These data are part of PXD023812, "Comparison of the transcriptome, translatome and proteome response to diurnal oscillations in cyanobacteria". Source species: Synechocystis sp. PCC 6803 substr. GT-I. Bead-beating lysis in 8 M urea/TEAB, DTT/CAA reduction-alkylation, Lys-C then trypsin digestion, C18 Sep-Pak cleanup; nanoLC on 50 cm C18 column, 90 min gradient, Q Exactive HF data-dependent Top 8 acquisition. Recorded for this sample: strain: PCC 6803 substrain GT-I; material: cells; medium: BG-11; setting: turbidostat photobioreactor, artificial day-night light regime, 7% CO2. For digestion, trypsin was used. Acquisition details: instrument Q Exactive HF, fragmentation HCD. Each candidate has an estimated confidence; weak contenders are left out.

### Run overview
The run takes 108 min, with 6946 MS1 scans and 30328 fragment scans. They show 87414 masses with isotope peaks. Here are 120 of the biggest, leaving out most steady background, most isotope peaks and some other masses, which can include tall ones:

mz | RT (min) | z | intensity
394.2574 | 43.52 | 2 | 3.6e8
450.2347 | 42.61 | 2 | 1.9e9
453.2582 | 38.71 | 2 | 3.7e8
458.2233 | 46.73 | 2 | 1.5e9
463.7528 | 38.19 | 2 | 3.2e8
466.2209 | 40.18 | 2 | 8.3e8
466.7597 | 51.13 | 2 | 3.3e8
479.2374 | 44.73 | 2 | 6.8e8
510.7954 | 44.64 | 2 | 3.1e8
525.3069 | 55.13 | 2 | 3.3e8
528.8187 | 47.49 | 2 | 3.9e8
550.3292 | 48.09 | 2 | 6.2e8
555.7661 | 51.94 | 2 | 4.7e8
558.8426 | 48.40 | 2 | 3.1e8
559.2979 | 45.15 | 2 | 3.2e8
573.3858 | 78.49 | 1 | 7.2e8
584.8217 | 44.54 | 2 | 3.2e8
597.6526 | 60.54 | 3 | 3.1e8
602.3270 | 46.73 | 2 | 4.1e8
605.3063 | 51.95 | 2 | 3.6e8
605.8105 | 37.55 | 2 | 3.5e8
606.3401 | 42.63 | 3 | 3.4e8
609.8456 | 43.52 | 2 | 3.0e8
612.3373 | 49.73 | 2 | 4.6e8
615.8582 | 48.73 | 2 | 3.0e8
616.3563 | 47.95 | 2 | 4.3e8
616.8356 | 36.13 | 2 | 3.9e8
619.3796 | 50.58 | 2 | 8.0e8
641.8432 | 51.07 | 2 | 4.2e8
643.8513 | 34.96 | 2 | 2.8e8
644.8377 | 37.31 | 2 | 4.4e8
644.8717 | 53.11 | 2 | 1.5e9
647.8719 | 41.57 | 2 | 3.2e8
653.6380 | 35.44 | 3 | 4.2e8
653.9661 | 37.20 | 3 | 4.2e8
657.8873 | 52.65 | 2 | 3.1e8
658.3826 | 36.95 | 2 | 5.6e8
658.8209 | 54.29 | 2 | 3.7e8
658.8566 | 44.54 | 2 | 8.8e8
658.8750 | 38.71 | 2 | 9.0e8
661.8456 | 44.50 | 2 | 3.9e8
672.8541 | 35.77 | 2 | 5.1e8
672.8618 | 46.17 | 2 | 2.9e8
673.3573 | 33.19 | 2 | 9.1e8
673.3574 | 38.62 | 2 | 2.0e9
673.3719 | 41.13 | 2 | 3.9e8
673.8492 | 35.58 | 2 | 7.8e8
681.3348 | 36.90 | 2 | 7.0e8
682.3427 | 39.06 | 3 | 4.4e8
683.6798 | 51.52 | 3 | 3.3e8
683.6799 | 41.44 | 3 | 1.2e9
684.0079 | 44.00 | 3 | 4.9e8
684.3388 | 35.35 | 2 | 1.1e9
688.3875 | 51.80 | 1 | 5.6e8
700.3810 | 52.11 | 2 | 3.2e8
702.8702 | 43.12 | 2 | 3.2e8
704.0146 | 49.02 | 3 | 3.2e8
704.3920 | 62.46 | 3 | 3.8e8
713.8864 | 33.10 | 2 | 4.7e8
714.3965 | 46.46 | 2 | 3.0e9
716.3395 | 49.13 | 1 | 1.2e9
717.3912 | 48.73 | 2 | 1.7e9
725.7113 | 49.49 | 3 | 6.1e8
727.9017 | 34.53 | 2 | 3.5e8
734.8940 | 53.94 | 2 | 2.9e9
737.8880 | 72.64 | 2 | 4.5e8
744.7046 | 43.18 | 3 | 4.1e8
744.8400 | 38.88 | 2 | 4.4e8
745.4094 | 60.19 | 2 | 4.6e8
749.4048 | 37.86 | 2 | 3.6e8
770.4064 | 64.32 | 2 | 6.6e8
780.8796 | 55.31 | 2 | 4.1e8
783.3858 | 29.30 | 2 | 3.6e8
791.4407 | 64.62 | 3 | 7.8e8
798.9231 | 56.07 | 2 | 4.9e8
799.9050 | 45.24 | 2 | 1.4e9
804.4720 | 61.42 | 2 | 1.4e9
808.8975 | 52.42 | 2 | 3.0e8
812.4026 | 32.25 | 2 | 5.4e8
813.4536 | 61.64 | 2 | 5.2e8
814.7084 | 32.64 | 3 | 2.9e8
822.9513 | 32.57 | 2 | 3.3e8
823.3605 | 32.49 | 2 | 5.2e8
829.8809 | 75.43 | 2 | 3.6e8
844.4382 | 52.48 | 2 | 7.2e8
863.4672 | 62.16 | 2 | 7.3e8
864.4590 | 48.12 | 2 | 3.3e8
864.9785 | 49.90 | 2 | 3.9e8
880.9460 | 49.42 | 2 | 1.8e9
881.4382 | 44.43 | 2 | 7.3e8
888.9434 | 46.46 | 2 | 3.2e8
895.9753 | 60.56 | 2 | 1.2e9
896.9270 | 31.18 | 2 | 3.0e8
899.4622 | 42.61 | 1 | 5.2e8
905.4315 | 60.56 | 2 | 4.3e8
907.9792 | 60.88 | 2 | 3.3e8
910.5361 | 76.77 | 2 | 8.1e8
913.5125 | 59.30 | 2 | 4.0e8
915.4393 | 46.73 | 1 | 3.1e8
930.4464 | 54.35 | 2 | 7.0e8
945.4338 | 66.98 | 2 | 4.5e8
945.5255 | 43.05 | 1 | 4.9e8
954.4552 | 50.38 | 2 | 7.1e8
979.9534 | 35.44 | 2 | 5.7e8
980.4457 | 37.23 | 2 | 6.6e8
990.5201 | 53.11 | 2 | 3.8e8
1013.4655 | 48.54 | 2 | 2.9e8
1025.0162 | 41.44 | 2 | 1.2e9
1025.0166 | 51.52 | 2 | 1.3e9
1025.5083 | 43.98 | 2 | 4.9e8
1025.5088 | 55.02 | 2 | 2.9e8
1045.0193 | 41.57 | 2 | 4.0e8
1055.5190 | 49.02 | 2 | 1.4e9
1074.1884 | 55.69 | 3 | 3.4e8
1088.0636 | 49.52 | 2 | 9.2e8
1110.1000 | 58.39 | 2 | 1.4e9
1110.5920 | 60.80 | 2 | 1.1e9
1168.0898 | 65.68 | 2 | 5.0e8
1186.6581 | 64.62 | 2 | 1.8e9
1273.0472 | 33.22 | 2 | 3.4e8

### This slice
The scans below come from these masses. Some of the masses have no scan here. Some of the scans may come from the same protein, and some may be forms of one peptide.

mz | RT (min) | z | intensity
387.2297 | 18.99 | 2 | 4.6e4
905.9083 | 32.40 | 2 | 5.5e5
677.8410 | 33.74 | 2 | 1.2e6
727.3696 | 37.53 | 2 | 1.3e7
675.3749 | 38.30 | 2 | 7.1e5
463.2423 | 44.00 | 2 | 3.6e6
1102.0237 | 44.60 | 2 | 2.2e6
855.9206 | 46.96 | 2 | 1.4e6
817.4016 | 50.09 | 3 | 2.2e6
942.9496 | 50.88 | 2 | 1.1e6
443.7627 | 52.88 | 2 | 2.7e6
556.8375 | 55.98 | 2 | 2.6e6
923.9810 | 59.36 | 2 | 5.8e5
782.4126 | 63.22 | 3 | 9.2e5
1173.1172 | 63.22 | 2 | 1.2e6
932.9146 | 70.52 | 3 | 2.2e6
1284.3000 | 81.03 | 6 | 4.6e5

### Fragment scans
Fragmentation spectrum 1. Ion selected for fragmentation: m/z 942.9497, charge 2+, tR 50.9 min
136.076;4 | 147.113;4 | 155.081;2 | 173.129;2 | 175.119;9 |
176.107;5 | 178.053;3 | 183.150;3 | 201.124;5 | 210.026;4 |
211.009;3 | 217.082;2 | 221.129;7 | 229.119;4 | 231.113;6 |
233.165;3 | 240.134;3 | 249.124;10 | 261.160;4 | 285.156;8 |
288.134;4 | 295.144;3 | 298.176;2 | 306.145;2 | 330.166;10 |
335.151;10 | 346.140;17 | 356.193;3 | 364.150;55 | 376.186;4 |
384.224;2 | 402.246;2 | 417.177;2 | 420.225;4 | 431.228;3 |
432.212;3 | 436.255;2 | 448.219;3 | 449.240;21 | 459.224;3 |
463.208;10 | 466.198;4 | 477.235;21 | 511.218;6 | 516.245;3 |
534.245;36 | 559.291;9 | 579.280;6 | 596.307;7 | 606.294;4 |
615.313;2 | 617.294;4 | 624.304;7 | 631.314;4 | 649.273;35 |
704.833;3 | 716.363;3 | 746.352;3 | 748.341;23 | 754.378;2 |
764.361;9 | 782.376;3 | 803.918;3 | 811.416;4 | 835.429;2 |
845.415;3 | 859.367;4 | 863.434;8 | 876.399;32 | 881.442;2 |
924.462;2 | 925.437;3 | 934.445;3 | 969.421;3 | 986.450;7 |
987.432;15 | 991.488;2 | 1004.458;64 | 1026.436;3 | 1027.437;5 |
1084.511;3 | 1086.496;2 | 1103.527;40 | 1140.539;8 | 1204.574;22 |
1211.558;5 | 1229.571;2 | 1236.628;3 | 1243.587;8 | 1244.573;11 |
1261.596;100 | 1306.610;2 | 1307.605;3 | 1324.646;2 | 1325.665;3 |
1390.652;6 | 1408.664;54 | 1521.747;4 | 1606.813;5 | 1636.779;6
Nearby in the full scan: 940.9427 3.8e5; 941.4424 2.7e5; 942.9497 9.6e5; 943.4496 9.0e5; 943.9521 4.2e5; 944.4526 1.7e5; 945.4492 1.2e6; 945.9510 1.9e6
Fragment matches:
  175.119 y1
  335.151 y2
  463.208 y3
  534.245 y4
  649.273 y5
  748.341 y6
  876.399 y7
  1004.458 y8
  1103.527 y9
  1204.574 y10
  1261.596 y11
  1408.664 y12
  704.833 y12^2+
  1521.747 y13
  1636.779 y14
  249.124 b2
  364.150 b3
  477.235 b4
  624.304 b5
  782.376 b7
  881.442 b8
  1236.628 b11
  859.367 y7-NH3
  986.450 y8-H2O
  987.432 y8-NH3
  1086.496 y9-NH3
  1243.587 y11-H2O
  1244.573 y11-NH3
  1390.652 y12-H2O
  231.113 b2-H2O
  346.140 b3-H2O
  459.224 b4-H2O
  606.294 b5-H2O
  764.361 b7-H2O
  863.434 b8-H2O
  991.488 b9-H2O
  221.129 a2
  449.240 a4
  596.307 a5
  754.378 a7
  934.445 precursor-NH3^2+
  173.129 int TV-CO
  201.124 int TV
  217.082 int TD
  229.119 int DL
  233.165 int LF-CO
  261.160 int LF
  288.134 int FGT-H2O
  306.145 int FGT
  330.166 int TDL
  356.193 int VQQ
  376.186 int DLF
Best candidate: FTDLFGTVQQVDAQC[Carbamidomethyl]R (99%)
Source protein: Biliverdin reductase (bvdR, P72782)

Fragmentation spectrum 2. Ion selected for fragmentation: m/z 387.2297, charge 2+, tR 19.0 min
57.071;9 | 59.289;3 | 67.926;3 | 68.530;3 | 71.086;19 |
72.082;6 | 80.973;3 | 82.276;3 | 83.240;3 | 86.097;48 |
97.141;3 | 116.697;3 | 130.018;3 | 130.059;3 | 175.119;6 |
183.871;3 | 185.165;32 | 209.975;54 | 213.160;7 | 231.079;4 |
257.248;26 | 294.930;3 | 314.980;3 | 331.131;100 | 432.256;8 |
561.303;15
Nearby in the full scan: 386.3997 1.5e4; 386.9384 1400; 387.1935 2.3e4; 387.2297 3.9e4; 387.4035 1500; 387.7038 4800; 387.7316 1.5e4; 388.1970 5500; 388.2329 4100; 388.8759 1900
Fragment matches:
  175.119 y1
  432.256 y4
  561.303 y5
  213.160 b2
  185.165 a2
  72.082 imm. V
  86.097 imm. L/I
Best candidate: IVESAVR (90%)
Source protein: Large ribosomal subunit protein uL13 (rplM, P73294)

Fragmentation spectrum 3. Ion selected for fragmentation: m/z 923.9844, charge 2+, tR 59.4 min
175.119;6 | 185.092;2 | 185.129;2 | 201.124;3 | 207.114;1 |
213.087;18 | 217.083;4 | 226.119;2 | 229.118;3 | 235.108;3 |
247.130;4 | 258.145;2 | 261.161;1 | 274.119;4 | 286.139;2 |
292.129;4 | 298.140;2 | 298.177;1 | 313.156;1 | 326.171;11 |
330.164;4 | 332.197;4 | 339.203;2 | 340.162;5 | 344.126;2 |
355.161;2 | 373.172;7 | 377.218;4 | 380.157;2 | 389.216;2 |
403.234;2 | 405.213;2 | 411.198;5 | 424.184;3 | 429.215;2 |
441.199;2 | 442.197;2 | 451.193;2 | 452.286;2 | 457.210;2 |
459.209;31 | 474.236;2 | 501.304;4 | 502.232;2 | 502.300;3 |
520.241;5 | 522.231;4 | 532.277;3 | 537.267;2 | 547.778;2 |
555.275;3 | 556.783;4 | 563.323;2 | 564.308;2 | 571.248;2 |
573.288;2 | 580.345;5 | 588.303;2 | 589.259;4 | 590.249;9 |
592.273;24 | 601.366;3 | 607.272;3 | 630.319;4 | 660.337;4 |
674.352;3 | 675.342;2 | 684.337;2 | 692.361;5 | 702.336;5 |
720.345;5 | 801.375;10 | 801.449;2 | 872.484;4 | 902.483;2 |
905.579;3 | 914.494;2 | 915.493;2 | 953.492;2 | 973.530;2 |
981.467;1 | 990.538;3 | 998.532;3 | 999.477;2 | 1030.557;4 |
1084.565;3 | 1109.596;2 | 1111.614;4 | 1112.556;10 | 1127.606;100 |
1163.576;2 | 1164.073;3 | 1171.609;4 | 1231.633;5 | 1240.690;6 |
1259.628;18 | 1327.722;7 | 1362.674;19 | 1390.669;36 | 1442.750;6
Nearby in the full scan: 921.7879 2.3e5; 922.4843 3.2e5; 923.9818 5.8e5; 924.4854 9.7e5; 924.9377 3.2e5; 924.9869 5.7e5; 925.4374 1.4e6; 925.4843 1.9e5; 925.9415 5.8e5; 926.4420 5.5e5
Fragment matches:
  175.119 y1
  389.216 y3
  502.300 y4
  601.366 y5
  801.449 y7
  872.484 y8
  973.530 y9
  1030.557 y10
  1127.606 y11
  564.308 y11^2+
  1240.690 y12
  1327.722 y13
  1442.750 y14
  235.108 b2
  292.129 b3
  405.213 b4
  520.241 b5
  607.272 b6
  1109.596 y11-H2O
  274.119 b3-H2O
  502.232 b5-H2O
  589.259 b6-H2O
  207.114 a2
  377.218 a4
  258.145 int SGL
  298.177 int SLP
  373.172 int SGLD
Best candidate: FSGLDSLPGTAAEVLVDR (99%)
Source protein: 5-amino-6-(D-ribitylamino)uracil--L-tyrosine 4-hydroxyphenyl transferase (cofH, P72811)
Likely co-fragmented peptide: GIDRETEPTLFMPDLD, charge 2, m/z 924.94; its peaks: y2 247.130, b3 286.139, y4 459.209, y5 590.249, b7 801.375, b9 999.477, b10 1112.556, b11 1259.628, b12 1390.669

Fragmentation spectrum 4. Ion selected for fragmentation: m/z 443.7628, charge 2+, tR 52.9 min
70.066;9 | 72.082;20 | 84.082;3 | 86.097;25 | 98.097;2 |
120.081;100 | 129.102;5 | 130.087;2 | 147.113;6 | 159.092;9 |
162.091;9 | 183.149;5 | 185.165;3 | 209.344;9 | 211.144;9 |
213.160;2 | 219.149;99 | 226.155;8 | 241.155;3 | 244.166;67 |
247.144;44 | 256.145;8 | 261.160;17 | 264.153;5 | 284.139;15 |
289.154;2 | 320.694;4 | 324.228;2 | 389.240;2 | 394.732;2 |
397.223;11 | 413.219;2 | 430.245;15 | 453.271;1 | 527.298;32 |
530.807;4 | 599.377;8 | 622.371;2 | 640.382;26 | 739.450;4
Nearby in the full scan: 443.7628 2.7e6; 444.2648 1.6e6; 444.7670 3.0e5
Fragment matches:
  147.113 y1
  244.166 y2
  430.245 y3
  527.298 y4
  264.153 y4^2+
  640.382 y5
  320.694 y5^2+
  739.450 y6
  247.144 b2
  129.102 y1-H2O
  130.087 y1-NH3
  226.155 y2-H2O
  413.219 y3-NH3
  219.149 a2
  183.149 int LP-CO
  185.165 int VL-CO
  211.144 int LP
  213.160 int VL
  256.145 int PW-CO
  284.139 int PW
  397.223 int LPW
  70.066 imm. P
  72.082 imm. V
  84.082 imm. K-NH3
  86.097 imm. L/I
  120.081 imm. F
  159.092 imm. W
Best candidate: FVLPWPK (99%)
Source protein: Slr1668 protein (slr1668, P74673)

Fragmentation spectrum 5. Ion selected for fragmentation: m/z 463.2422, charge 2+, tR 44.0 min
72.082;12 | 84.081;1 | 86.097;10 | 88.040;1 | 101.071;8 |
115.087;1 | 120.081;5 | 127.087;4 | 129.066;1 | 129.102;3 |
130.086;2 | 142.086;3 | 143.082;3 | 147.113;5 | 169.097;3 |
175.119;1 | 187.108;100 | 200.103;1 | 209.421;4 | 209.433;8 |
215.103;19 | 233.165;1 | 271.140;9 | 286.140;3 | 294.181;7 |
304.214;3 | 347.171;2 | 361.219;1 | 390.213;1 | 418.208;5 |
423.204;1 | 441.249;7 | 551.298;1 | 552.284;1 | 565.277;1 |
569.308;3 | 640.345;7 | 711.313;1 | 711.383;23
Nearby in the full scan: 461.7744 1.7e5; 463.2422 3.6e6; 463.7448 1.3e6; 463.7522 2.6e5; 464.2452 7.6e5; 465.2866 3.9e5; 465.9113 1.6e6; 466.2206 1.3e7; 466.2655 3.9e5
Fragment matches:
  147.113 y1
  294.181 y2
  441.249 y3
  569.308 y4
  640.345 y5
  711.383 y6
  215.103 b2
  286.140 b3
  129.102 y1-H2O
  130.086 y1-NH3
  551.298 y4-H2O
  552.284 y4-NH3
  88.040 a1
  187.108 a2
  115.087 int AA-CO
  143.082 int AA
  200.103 int AQ
  271.140 int AAQ
  347.171 int AQF
  418.208 int AAQF
  423.204 int QFF
  72.082 imm. V
  84.081 imm. K-NH3
  101.071 imm. Q
  120.081 imm. F
Best candidate: DVAAQFFK (99%)
Source protein: Slr0001 protein (slr0001, Q55660)

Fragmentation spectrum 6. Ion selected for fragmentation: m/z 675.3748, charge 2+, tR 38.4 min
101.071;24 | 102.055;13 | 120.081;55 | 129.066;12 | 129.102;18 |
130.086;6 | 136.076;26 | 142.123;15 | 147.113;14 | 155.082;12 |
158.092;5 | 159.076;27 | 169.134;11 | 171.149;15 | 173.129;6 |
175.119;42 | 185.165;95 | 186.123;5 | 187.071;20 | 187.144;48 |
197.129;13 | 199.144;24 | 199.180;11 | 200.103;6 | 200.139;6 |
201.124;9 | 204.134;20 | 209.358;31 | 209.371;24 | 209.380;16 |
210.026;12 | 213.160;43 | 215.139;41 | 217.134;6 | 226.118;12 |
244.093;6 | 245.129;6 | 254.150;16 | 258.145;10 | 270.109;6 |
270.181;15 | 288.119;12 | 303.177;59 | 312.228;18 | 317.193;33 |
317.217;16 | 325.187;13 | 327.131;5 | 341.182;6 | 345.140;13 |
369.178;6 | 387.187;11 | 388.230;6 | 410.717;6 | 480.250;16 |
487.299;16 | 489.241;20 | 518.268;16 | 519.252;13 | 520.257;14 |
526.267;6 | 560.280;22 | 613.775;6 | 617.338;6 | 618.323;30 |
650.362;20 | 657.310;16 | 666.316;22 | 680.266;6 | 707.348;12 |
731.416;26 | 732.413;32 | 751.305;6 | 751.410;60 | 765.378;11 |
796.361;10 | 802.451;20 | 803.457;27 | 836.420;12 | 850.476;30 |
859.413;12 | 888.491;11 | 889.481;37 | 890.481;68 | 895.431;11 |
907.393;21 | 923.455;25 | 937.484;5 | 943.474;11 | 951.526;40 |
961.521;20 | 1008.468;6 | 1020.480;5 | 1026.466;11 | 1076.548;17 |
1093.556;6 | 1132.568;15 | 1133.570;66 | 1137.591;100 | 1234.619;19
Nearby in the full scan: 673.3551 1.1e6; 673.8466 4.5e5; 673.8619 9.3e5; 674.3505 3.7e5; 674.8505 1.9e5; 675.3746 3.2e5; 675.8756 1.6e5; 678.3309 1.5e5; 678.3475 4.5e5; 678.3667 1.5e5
Fragment matches:
  175.119 y1
  388.230 y3
  487.299 y4
  650.362 y5
  751.410 y6
  850.476 y7
  951.526 y8
  1137.591 y10
  213.160 b2
  270.181 b3
  158.092 y1-NH3
  185.165 a2
  270.109 int GET-H2O
  288.119 int GET
  387.187 int VGET
  102.055 imm. E
  136.076 imm. Y
Best candidate: LVGETVTYVVNR (99%)
Source protein: 5-amino-6-(D-ribitylamino)uracil--L-tyrosine 4-hydroxyphenyl transferase (cofH, P72811)

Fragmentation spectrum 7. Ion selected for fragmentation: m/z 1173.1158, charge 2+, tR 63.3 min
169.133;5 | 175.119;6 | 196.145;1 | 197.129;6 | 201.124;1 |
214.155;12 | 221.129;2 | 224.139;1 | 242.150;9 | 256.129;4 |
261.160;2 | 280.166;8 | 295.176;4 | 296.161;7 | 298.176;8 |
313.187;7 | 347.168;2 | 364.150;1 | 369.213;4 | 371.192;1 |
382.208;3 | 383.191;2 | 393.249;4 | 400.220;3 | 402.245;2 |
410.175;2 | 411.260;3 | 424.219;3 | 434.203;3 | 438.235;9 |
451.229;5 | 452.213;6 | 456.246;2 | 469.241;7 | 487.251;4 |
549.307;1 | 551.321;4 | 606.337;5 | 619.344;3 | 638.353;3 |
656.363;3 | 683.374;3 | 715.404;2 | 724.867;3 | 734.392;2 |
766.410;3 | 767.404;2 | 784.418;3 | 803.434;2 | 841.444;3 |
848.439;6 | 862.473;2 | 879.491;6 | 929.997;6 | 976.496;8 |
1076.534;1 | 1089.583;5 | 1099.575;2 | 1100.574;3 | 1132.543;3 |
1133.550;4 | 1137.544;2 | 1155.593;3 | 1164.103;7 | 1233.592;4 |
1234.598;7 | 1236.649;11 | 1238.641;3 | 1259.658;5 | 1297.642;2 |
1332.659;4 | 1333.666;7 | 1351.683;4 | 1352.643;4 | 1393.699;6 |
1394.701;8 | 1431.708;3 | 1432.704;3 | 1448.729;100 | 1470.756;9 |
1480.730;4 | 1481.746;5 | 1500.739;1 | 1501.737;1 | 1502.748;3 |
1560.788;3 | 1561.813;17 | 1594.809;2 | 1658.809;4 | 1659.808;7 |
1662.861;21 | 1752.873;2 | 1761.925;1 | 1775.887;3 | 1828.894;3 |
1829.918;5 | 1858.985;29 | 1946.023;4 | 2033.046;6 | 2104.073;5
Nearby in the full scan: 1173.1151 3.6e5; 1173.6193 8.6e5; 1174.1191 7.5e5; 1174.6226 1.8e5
Fragment matches:
  175.119 y1
  402.245 y3
  606.337 y5
  734.392 y6
  848.439 y7
  976.496 y8
  1089.583 y9
  1236.649 y10
  1351.683 y11
  1448.729 y12
  724.867 y12^2+
  1561.813 y13
  1662.861 y14
  1761.925 y15
  1858.985 y16
  929.997 y16^2+
  1946.023 y17
  2033.046 y18
  2104.073 y19
  242.150 b2
  313.187 b3
  400.220 b4
  487.251 b5
  683.374 b7
  784.418 b8
  1333.666 y11-H2O
  1431.708 y12-NH3
  1100.574 y20-NH3^2+
  224.139 b2-H2O
  295.176 b3-H2O
  296.161 b3-NH3
  382.208 b4-H2O
  383.191 b4-NH3
  469.241 b5-H2O
  766.410 b8-H2O
  879.491 b9-H2O
  1238.641 b12-H2O
  1594.809 b15-NH3
  214.155 a2
  1164.103 precursor-H2O^2+
  169.133 int PV-CO
  197.129 int PV
  201.124 int VT
  261.160 int FL
  280.166 int PVT-H2O
  298.176 int PVT
  371.192 int SSPV
  411.260 int PVTL
  1432.704 y12-NH3 13C
Best candidate: QIASSPVTLPDFLQNQGFNLR (99%)
Source protein: Ycf40 protein (ycf40, P72573)

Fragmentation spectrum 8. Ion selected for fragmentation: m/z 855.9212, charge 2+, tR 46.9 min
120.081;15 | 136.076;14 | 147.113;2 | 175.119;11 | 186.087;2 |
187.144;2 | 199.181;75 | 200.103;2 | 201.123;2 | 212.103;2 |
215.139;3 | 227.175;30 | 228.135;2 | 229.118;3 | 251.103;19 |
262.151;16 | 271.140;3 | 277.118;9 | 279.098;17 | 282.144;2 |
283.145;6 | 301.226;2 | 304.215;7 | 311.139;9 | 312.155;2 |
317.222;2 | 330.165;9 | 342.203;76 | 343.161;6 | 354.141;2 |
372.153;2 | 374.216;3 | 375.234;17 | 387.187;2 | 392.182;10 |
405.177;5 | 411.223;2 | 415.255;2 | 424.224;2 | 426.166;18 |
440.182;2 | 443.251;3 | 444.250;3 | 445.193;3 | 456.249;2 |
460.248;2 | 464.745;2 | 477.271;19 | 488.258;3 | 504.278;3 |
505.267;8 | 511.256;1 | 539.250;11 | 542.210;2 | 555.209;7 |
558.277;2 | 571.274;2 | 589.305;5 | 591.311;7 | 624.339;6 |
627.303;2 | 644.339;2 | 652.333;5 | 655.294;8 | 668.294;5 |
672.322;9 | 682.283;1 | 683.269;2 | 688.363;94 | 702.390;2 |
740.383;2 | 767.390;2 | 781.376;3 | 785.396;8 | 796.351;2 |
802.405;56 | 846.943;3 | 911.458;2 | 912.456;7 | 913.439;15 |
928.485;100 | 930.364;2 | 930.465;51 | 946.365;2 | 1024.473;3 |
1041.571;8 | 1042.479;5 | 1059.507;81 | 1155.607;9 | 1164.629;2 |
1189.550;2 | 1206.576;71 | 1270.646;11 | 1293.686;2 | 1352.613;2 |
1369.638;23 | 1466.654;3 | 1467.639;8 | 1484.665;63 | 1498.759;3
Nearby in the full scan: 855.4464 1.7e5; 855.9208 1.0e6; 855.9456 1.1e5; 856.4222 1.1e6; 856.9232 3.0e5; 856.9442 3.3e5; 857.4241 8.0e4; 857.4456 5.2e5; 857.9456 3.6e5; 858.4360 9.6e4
Fragment matches:
  175.119 y1
  262.151 y2
  375.234 y3
  504.278 y4
  591.311 y5
  688.363 y6
  802.405 y7
  930.465 y8
  1059.507 y9
  1206.576 y10
  1369.638 y11
  1484.665 y12
  227.175 b2
  342.203 b3
  505.267 b4
  652.333 b5
  781.376 b6
  912.456 y8-H2O
  913.439 y8-NH3
  1042.479 y9-NH3
  1352.613 y11-NH3
  1466.654 y12-H2O
  1467.639 y12-NH3
  1189.550 b10-H2O
  199.181 a2
  477.271 a4
  624.339 a5
  201.123 int LS
  212.103 int NP
  229.118 int ID
  251.103 int DY-CO
  277.118 int FE
  279.098 int DY
  283.145 int YF-CO
  311.139 int YF
  312.155 int SEL-H2O
  330.165 int SEL
  354.141 int EQN-H2O
  372.153 int EQN
  392.182 int IDY
  405.177 int FEQ
  426.166 int DYF
  440.182 int YFE
  539.250 int IDYF
  555.209 int DYFE
  120.081 imm. F
  136.076 imm. Y
Best candidate: LIDYFEQNPSELSR (99%)
Source protein: peptidoglycan lytic exotransglycosylase (mltA, Q55666)

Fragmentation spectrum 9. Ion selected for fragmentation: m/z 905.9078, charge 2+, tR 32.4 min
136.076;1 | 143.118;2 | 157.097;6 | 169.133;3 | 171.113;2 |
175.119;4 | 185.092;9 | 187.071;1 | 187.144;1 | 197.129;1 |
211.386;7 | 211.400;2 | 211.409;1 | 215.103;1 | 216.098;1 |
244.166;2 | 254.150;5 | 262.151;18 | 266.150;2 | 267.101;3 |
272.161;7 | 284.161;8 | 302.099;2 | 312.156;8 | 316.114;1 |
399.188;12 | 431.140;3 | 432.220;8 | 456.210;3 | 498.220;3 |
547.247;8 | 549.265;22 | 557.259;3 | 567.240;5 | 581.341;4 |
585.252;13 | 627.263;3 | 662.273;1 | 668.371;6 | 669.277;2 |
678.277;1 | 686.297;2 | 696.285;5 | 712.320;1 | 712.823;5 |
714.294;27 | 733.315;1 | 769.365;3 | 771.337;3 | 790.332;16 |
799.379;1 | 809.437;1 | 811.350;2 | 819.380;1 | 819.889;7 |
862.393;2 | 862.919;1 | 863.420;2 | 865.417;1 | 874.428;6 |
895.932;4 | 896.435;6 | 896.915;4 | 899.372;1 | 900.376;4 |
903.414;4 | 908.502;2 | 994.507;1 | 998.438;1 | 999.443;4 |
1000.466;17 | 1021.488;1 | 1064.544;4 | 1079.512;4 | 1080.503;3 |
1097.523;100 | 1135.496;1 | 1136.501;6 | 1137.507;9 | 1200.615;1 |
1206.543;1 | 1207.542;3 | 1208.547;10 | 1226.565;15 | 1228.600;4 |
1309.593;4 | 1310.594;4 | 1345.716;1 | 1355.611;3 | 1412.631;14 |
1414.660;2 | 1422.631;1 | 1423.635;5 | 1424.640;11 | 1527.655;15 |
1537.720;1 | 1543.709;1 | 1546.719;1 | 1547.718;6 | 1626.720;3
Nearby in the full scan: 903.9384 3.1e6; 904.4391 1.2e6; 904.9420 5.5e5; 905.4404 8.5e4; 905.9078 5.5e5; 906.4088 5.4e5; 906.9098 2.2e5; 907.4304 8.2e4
Fragment matches:
  175.119 y1
  432.220 y3
  547.247 y4
  662.273 y5
  733.315 y6
  790.332 y7
  903.414 y8
  1000.466 y9
  1097.523 y10
  549.265 y10^2+
  1226.565 y11
  1355.611 y12
  1412.631 y13
  1527.655 y14
  1626.720 y15
  862.393 y16^2+
  185.092 b2
  284.161 b3
  399.188 b4
  456.210 b5
  585.252 b6
  714.294 b7
  811.350 b8
  1021.488 b10
  1079.512 y10-H2O
  1080.503 y10-NH3
  1208.547 y11-H2O
  266.150 b3-H2O
  567.240 b6-H2O
  696.285 b7-H2O
  157.097 a2
  557.259 a6
  686.297 a7
  143.118 int IG-CO
  169.133 int PV-CO
  171.113 int IG
  187.071 int GE
  197.129 int PV
  215.103 int VD
  302.099 int DGE
  312.156 int PVD
  316.114 int GEE
  431.140 int DGEE
  498.220 int PVDGE
  627.263 int PVDGEE
Best candidate: SPVDGEEPPIGADDQER (99%)
Source protein: Ycf66-like protein (slr0503, Q55823)

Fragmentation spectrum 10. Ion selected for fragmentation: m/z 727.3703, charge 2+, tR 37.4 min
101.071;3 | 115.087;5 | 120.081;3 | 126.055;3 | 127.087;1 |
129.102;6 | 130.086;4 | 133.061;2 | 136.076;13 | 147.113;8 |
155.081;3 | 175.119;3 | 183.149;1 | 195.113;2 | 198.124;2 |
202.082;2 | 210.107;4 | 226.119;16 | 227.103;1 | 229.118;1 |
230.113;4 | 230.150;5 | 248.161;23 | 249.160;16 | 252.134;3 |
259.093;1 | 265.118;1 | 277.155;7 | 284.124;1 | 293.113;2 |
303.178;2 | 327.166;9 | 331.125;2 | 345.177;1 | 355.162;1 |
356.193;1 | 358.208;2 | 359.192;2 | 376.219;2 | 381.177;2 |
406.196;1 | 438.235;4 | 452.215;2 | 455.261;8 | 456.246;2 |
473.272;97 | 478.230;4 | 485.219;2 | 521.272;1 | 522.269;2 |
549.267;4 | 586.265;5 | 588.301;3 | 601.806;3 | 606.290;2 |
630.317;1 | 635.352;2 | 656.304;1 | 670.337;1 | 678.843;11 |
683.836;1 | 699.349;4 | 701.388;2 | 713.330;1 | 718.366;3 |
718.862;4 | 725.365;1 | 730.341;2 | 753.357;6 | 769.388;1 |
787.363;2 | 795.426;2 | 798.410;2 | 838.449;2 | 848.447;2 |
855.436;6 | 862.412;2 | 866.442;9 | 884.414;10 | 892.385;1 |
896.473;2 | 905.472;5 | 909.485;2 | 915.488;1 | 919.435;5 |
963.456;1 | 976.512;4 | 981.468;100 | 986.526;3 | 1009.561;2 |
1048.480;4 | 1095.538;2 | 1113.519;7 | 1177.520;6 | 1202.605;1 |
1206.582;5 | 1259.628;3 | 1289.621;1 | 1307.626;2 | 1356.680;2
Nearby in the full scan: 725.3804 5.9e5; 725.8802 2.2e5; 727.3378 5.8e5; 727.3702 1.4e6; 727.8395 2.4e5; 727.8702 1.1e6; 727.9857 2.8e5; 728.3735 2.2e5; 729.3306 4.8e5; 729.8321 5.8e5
Fragment matches: -
Best candidate: no reliable match

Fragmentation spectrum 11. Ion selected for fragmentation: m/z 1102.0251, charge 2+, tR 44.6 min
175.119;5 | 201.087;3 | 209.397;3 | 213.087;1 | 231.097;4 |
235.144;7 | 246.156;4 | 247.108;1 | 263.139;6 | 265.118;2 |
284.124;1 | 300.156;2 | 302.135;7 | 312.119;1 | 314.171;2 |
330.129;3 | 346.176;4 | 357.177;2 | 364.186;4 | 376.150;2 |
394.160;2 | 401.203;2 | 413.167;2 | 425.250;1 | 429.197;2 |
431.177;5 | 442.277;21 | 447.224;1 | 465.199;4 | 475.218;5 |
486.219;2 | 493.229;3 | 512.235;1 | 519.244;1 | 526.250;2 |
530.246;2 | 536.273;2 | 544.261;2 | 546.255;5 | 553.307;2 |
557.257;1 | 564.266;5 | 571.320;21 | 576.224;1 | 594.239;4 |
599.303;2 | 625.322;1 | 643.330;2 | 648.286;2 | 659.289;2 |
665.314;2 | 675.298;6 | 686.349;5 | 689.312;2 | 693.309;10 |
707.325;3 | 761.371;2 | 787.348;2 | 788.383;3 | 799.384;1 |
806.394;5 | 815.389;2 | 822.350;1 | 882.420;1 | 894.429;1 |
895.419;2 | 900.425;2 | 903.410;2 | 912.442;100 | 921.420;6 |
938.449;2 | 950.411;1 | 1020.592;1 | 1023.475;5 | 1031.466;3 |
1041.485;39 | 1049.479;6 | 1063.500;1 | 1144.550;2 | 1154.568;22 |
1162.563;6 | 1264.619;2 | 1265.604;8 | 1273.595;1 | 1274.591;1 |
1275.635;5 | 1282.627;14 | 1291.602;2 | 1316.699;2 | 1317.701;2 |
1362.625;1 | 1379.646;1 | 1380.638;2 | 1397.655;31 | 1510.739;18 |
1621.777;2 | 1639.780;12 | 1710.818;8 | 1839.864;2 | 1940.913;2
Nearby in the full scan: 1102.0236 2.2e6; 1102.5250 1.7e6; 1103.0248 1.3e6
Fragment matches:
  175.119 y1
  246.156 y2
  442.277 y4
  571.320 y5
  686.349 y6
  815.389 y7
  912.442 y8
  1041.485 y9
  1154.568 y10
  1282.627 y11
  1397.655 y12
  1510.739 y13
  1639.780 y14
  1710.818 y15
  1839.864 y16
  1940.913 y17
  263.139 b2
  364.186 b3
  493.229 b4
  564.266 b5
  693.309 b6
  806.394 b7
  921.420 b8
  1049.479 b9
  1162.563 b10
  1291.602 b11
  425.250 y4-NH3
  553.307 y5-H2O
  894.429 y8-H2O
  895.419 y8-NH3
  1023.475 y9-H2O
  512.235 y9-H2O^2+
  1264.619 y11-H2O
  1265.604 y11-NH3
  1379.646 y12-H2O
  1380.638 y12-NH3
  1621.777 y14-H2O
  346.176 b3-H2O
  475.218 b4-H2O
  546.255 b5-H2O
  675.298 b6-H2O
  788.383 b7-H2O
  903.410 b8-H2O
  1031.466 b9-H2O
  1144.550 b10-H2O
  1273.595 b11-H2O
  235.144 a2
  536.273 a5
  665.314 a6
  201.087 int EA
  213.087 int TE-H2O
  231.097 int TE
  247.108 int YT-H2O
  265.118 int YT
  284.124 int TEA-H2O
  302.135 int TEA
  312.119 int EAE-H2O
  314.171 int AEL
  330.129 int EAE
  357.177 int LDQ
  376.150 int YTE-H2O
  394.160 int YTE
  429.197 int AELD
  431.177 int TEAE
  465.199 int YTEA
  486.219 int ELDQ
  1274.591 b11-H2O 13C
Best candidate: VYTEAELDQLEPEDEPVAR (99%)
Source protein: Ycf66-like protein (slr0503, Q55823)

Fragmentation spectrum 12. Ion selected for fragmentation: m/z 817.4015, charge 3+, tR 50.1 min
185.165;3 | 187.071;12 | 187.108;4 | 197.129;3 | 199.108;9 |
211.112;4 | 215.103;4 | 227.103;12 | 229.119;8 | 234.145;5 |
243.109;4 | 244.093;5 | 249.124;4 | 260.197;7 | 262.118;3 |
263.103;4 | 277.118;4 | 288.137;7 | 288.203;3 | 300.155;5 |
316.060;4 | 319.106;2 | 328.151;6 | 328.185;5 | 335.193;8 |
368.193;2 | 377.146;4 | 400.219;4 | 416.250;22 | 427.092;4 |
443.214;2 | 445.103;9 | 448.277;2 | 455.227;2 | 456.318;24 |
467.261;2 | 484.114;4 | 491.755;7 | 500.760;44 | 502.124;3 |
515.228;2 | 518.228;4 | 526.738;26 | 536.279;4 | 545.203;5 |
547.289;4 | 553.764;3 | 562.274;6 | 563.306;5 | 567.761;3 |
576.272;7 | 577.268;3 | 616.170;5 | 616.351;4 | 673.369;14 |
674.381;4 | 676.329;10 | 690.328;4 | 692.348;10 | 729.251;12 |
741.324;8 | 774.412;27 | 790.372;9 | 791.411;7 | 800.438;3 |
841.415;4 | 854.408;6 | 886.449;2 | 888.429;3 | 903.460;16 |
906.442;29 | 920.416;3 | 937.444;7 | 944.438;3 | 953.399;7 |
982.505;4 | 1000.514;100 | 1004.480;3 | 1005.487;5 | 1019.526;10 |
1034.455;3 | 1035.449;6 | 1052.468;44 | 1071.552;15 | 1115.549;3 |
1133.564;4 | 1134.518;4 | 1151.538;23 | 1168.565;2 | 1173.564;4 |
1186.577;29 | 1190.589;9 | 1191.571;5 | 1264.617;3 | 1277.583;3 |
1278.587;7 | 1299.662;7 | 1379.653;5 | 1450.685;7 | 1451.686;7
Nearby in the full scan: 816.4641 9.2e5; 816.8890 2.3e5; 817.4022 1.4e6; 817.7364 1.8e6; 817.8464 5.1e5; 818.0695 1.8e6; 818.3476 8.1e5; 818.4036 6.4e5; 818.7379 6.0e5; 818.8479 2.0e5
Fragment matches:
  260.197 y2
  456.318 y4
  616.351 y5
  673.369 y6
  774.412 y7
  903.460 y8
  1000.514 y9
  500.760 y9^2+
  1071.552 y10
  536.279 y10^2+
  1186.577 y11
  1299.662 y12
  400.219 b4
  547.289 b5
  676.329 b6
  790.372 b7
  937.444 b8
  1052.468 b9
  526.738 b9^2+
  1151.538 b10
  576.272 b10^2+
  1264.617 b11
  1379.653 b12
  690.328 b12^2+
  1450.685 b13
  982.505 y9-H2O
  491.755 y9-H2O^2+
  1168.565 y11-H2O
  920.416 b8-NH3
  1034.455 b9-H2O
  1035.449 b9-NH3
  518.228 b9-NH3^2+
  1134.518 b10-NH3
  567.761 b10-NH3^2+
  187.071 int DA
  187.108 int DV-CO
  197.129 int PV
  199.108 int PE-CO
  215.103 int DV
  227.103 int PE
  229.119 int LD
  244.093 int EN
  249.124 int FE-CO
  262.118 int NF
  263.103 int FD
  277.118 int FE
  300.155 int LDA
  319.106 int TGC[Carbamidomethyl]
  328.151 int PET
  328.185 int DVL
  377.146 int NFD
  443.214 int DVLD
  545.203 int PETGC[Carbamidomethyl]
  1451.686 b13 13C
Best candidate: VGDKFENFDVLDAPETGC[Carbamidomethyl]PVLK (99%)
Source protein: Slr0001 protein (slr0001, Q55660)
Likely co-fragmented peptide: GANLSDAYFGYADLR, charge 2, m/z 816.89; its peaks: b3 243.109, y2 288.203, y7 841.415, y8 1004.480, y11 1277.583

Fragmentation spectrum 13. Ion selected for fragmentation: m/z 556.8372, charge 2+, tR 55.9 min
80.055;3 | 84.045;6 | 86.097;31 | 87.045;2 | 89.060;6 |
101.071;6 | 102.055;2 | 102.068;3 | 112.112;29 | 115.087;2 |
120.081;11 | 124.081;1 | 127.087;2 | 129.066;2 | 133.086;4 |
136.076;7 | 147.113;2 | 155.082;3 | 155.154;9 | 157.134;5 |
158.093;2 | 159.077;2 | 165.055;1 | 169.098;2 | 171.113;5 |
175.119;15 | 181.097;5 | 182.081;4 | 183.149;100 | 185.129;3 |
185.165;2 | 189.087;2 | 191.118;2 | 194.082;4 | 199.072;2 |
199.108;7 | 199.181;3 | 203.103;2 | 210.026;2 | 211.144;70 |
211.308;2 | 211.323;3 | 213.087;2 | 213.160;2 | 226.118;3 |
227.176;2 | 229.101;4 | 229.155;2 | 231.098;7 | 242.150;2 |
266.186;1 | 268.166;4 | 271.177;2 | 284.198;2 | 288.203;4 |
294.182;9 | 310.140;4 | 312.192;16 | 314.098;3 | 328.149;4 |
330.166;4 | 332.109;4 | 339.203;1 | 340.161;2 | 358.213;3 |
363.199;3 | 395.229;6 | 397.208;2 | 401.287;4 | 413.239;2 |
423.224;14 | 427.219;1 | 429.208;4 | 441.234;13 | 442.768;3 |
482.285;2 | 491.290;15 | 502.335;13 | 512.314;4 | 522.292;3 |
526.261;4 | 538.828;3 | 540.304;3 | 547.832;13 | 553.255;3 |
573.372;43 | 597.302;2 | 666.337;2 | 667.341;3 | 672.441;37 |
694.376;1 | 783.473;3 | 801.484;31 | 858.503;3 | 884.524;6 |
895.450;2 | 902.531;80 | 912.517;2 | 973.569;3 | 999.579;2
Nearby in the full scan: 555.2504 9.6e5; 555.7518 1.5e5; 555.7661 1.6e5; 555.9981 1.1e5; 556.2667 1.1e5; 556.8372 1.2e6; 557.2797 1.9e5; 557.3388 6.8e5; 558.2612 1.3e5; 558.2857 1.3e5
Fragment matches:
  175.119 y1
  288.203 y2
  401.287 y3
  502.335 y4
  573.372 y5
  672.441 y6
  801.484 y7
  902.531 y8
  973.569 y9
  211.144 b2
  312.192 b3
  441.234 b4
  540.304 b5
  158.093 y1-NH3
  271.177 y2-NH3
  783.473 y7-H2O
  884.524 y8-H2O
  442.768 y8-H2O^2+
  294.182 b3-H2O
  423.224 b4-H2O
  522.292 b5-H2O
  694.376 b7-H2O
  112.112 a1
  183.149 a2
  284.198 a3
  413.239 a4
  547.832 precursor-H2O^2+
  171.113 int VA
  199.181 int IL-CO
  203.103 int TE-CO
  213.087 int TE-H2O
  227.176 int IL
  231.098 int TE
  330.166 int TEV
  84.045 imm. E-H2O
  86.097 imm. L/I
  102.055 imm. E
Best candidate: [Delta:H(2)C(2)]-LATEVATILR (80%)
Source protein: Large ribosomal subunit protein uL13 (rplM, P73294), if the peptide is right

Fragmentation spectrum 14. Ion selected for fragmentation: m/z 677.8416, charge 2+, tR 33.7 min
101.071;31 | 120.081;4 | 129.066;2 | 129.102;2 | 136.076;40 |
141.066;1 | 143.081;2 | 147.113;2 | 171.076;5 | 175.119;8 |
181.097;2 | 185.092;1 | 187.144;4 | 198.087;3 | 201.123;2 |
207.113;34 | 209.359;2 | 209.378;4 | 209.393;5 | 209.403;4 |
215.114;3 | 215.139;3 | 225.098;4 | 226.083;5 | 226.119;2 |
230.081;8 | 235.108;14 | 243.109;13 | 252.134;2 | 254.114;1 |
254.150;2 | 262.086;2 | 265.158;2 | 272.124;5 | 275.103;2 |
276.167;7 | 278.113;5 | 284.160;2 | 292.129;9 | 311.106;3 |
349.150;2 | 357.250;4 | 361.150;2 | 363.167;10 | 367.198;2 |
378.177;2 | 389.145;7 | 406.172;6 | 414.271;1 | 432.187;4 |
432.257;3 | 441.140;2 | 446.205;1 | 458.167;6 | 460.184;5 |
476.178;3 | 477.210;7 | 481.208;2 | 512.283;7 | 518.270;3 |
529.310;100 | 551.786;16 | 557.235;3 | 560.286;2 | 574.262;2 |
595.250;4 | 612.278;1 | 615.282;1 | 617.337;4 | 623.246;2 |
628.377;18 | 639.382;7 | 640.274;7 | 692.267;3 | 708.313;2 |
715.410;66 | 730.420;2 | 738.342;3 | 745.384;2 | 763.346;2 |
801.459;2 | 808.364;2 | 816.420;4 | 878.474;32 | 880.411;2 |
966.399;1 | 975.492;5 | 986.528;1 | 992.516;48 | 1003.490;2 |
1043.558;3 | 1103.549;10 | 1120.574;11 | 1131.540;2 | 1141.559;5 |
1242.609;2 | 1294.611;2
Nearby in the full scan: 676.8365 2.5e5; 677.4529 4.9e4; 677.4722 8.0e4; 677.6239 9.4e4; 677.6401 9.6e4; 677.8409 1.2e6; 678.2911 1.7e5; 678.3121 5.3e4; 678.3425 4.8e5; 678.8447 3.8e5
Fragment matches:
  175.119 y1
  276.167 y2
  432.257 y4
  529.310 y5
  628.377 y6
  715.410 y7
  878.474 y8
  992.516 y9
  1120.574 y10
  235.108 b2
  363.167 b3
  477.210 b4
  640.274 b5
  512.283 y5-NH3
  975.492 y9-NH3
  1103.549 y10-NH3
  551.786 y10-H2O^2+
  460.184 b4-NH3
  623.246 b5-NH3
  808.364 b7-H2O
  207.113 a2
  612.278 a5
  201.123 int VT
  215.114 int QN-CO
  243.109 int QN
  254.150 int VPG
  278.113 int NY
  284.160 int SVP
  292.129 int YQ
  406.172 int YQN
  101.071 imm. Q
  136.076 imm. Y
Best candidate: AYQNYSVPGVTR (99%)
Source protein: peptidoglycan lytic exotransglycosylase (mltA, Q55666)

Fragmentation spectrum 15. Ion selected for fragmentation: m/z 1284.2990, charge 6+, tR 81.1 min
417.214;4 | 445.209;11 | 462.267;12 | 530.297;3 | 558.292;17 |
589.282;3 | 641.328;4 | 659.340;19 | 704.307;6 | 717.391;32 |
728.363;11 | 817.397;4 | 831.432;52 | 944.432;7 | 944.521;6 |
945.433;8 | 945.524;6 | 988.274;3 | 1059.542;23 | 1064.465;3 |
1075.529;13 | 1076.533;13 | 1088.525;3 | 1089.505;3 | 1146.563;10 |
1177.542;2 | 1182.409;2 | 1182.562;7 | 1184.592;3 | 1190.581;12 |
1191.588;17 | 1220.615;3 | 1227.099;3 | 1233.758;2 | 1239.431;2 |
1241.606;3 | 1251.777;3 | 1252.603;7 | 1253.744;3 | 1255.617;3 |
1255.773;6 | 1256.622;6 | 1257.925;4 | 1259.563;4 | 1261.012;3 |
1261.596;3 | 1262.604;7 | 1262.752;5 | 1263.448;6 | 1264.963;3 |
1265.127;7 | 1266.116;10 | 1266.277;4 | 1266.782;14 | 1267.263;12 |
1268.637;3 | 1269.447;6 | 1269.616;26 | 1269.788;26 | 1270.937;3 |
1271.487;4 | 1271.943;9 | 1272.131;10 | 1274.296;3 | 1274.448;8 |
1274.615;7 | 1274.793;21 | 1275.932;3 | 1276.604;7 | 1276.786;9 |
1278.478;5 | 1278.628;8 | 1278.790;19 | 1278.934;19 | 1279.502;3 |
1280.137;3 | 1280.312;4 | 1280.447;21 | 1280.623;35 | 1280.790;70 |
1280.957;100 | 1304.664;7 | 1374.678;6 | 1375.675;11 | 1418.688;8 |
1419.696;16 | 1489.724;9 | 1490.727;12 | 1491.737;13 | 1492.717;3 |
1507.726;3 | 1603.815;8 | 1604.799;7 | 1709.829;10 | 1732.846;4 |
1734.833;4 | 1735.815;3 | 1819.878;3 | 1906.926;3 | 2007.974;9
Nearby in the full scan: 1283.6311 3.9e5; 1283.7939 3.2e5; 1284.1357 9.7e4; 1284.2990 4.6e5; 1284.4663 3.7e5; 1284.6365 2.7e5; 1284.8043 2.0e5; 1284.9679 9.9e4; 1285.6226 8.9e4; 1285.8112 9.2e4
Fragment matches: -
Best candidate: unidentified

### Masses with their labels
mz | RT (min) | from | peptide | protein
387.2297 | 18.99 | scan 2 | IVESAVR | rplM
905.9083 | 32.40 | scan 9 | SPVDGEEPPIGADDQER | slr0503
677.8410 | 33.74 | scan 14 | AYQNYSVPGVTR | mltA
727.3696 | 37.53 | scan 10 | no label | -
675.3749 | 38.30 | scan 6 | LVGETVTYVVNR | cofH
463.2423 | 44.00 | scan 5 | DVAAQFFK | Slr0001 protein (Q55660)
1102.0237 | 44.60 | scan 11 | VYTEAELDQLEPEDEPVAR | slr0503
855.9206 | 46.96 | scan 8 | LIDYFEQNPSELSR | mltA
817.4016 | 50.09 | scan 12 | VGDKFENFDVLDAPETGC[Carbamidomethyl]PVLK | Slr0001 protein (Q55660)
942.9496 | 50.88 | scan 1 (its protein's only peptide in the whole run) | FTDLFGTVQQVDAQC[Carbamidomethyl]R | bvdR (rests on one peptide)
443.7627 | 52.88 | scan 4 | FVLPWPK | Slr1668 protein (P74673)
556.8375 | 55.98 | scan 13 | [Delta:H(2)C(2)]-LATEVATILR (uncertain) | rplM, if the peptide is right
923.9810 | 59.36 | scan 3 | FSGLDSLPGTAAEVLVDR | cofH
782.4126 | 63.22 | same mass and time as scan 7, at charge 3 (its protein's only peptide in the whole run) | QIASSPVTLPDFLQNQGFNLR | ycf40 (rests on one peptide)
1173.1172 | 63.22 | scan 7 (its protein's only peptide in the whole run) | QIASSPVTLPDFLQNQGFNLR | ycf40 (rests on one peptide)
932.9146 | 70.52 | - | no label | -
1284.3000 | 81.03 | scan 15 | no label | -

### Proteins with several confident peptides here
- Scans 3 and 6: 2 peptides of 5-amino-6-(D-ribitylamino)uracil--L-tyrosine 4-hydroxyphenyl transferase (cofH, P72811). These scans cover residues 55-66 and 179-196 of its 392 residues.
- Scans 5 and 12: 2 peptides of Slr0001 protein (slr0001, Q55660). These scans cover residues 78-85 and 90-111 of its 160 residues.
- Scans 8 and 14: 2 peptides of peptidoglycan lytic exotransglycosylase (mltA, Q55666). These scans cover residues 79-90 and 259-272 of its 383 residues.
- Scans 9 and 11: 2 peptides of Ycf66-like protein (slr0503, Q55823). These scans cover residues 109-127 and 318-334 of its 337 residues.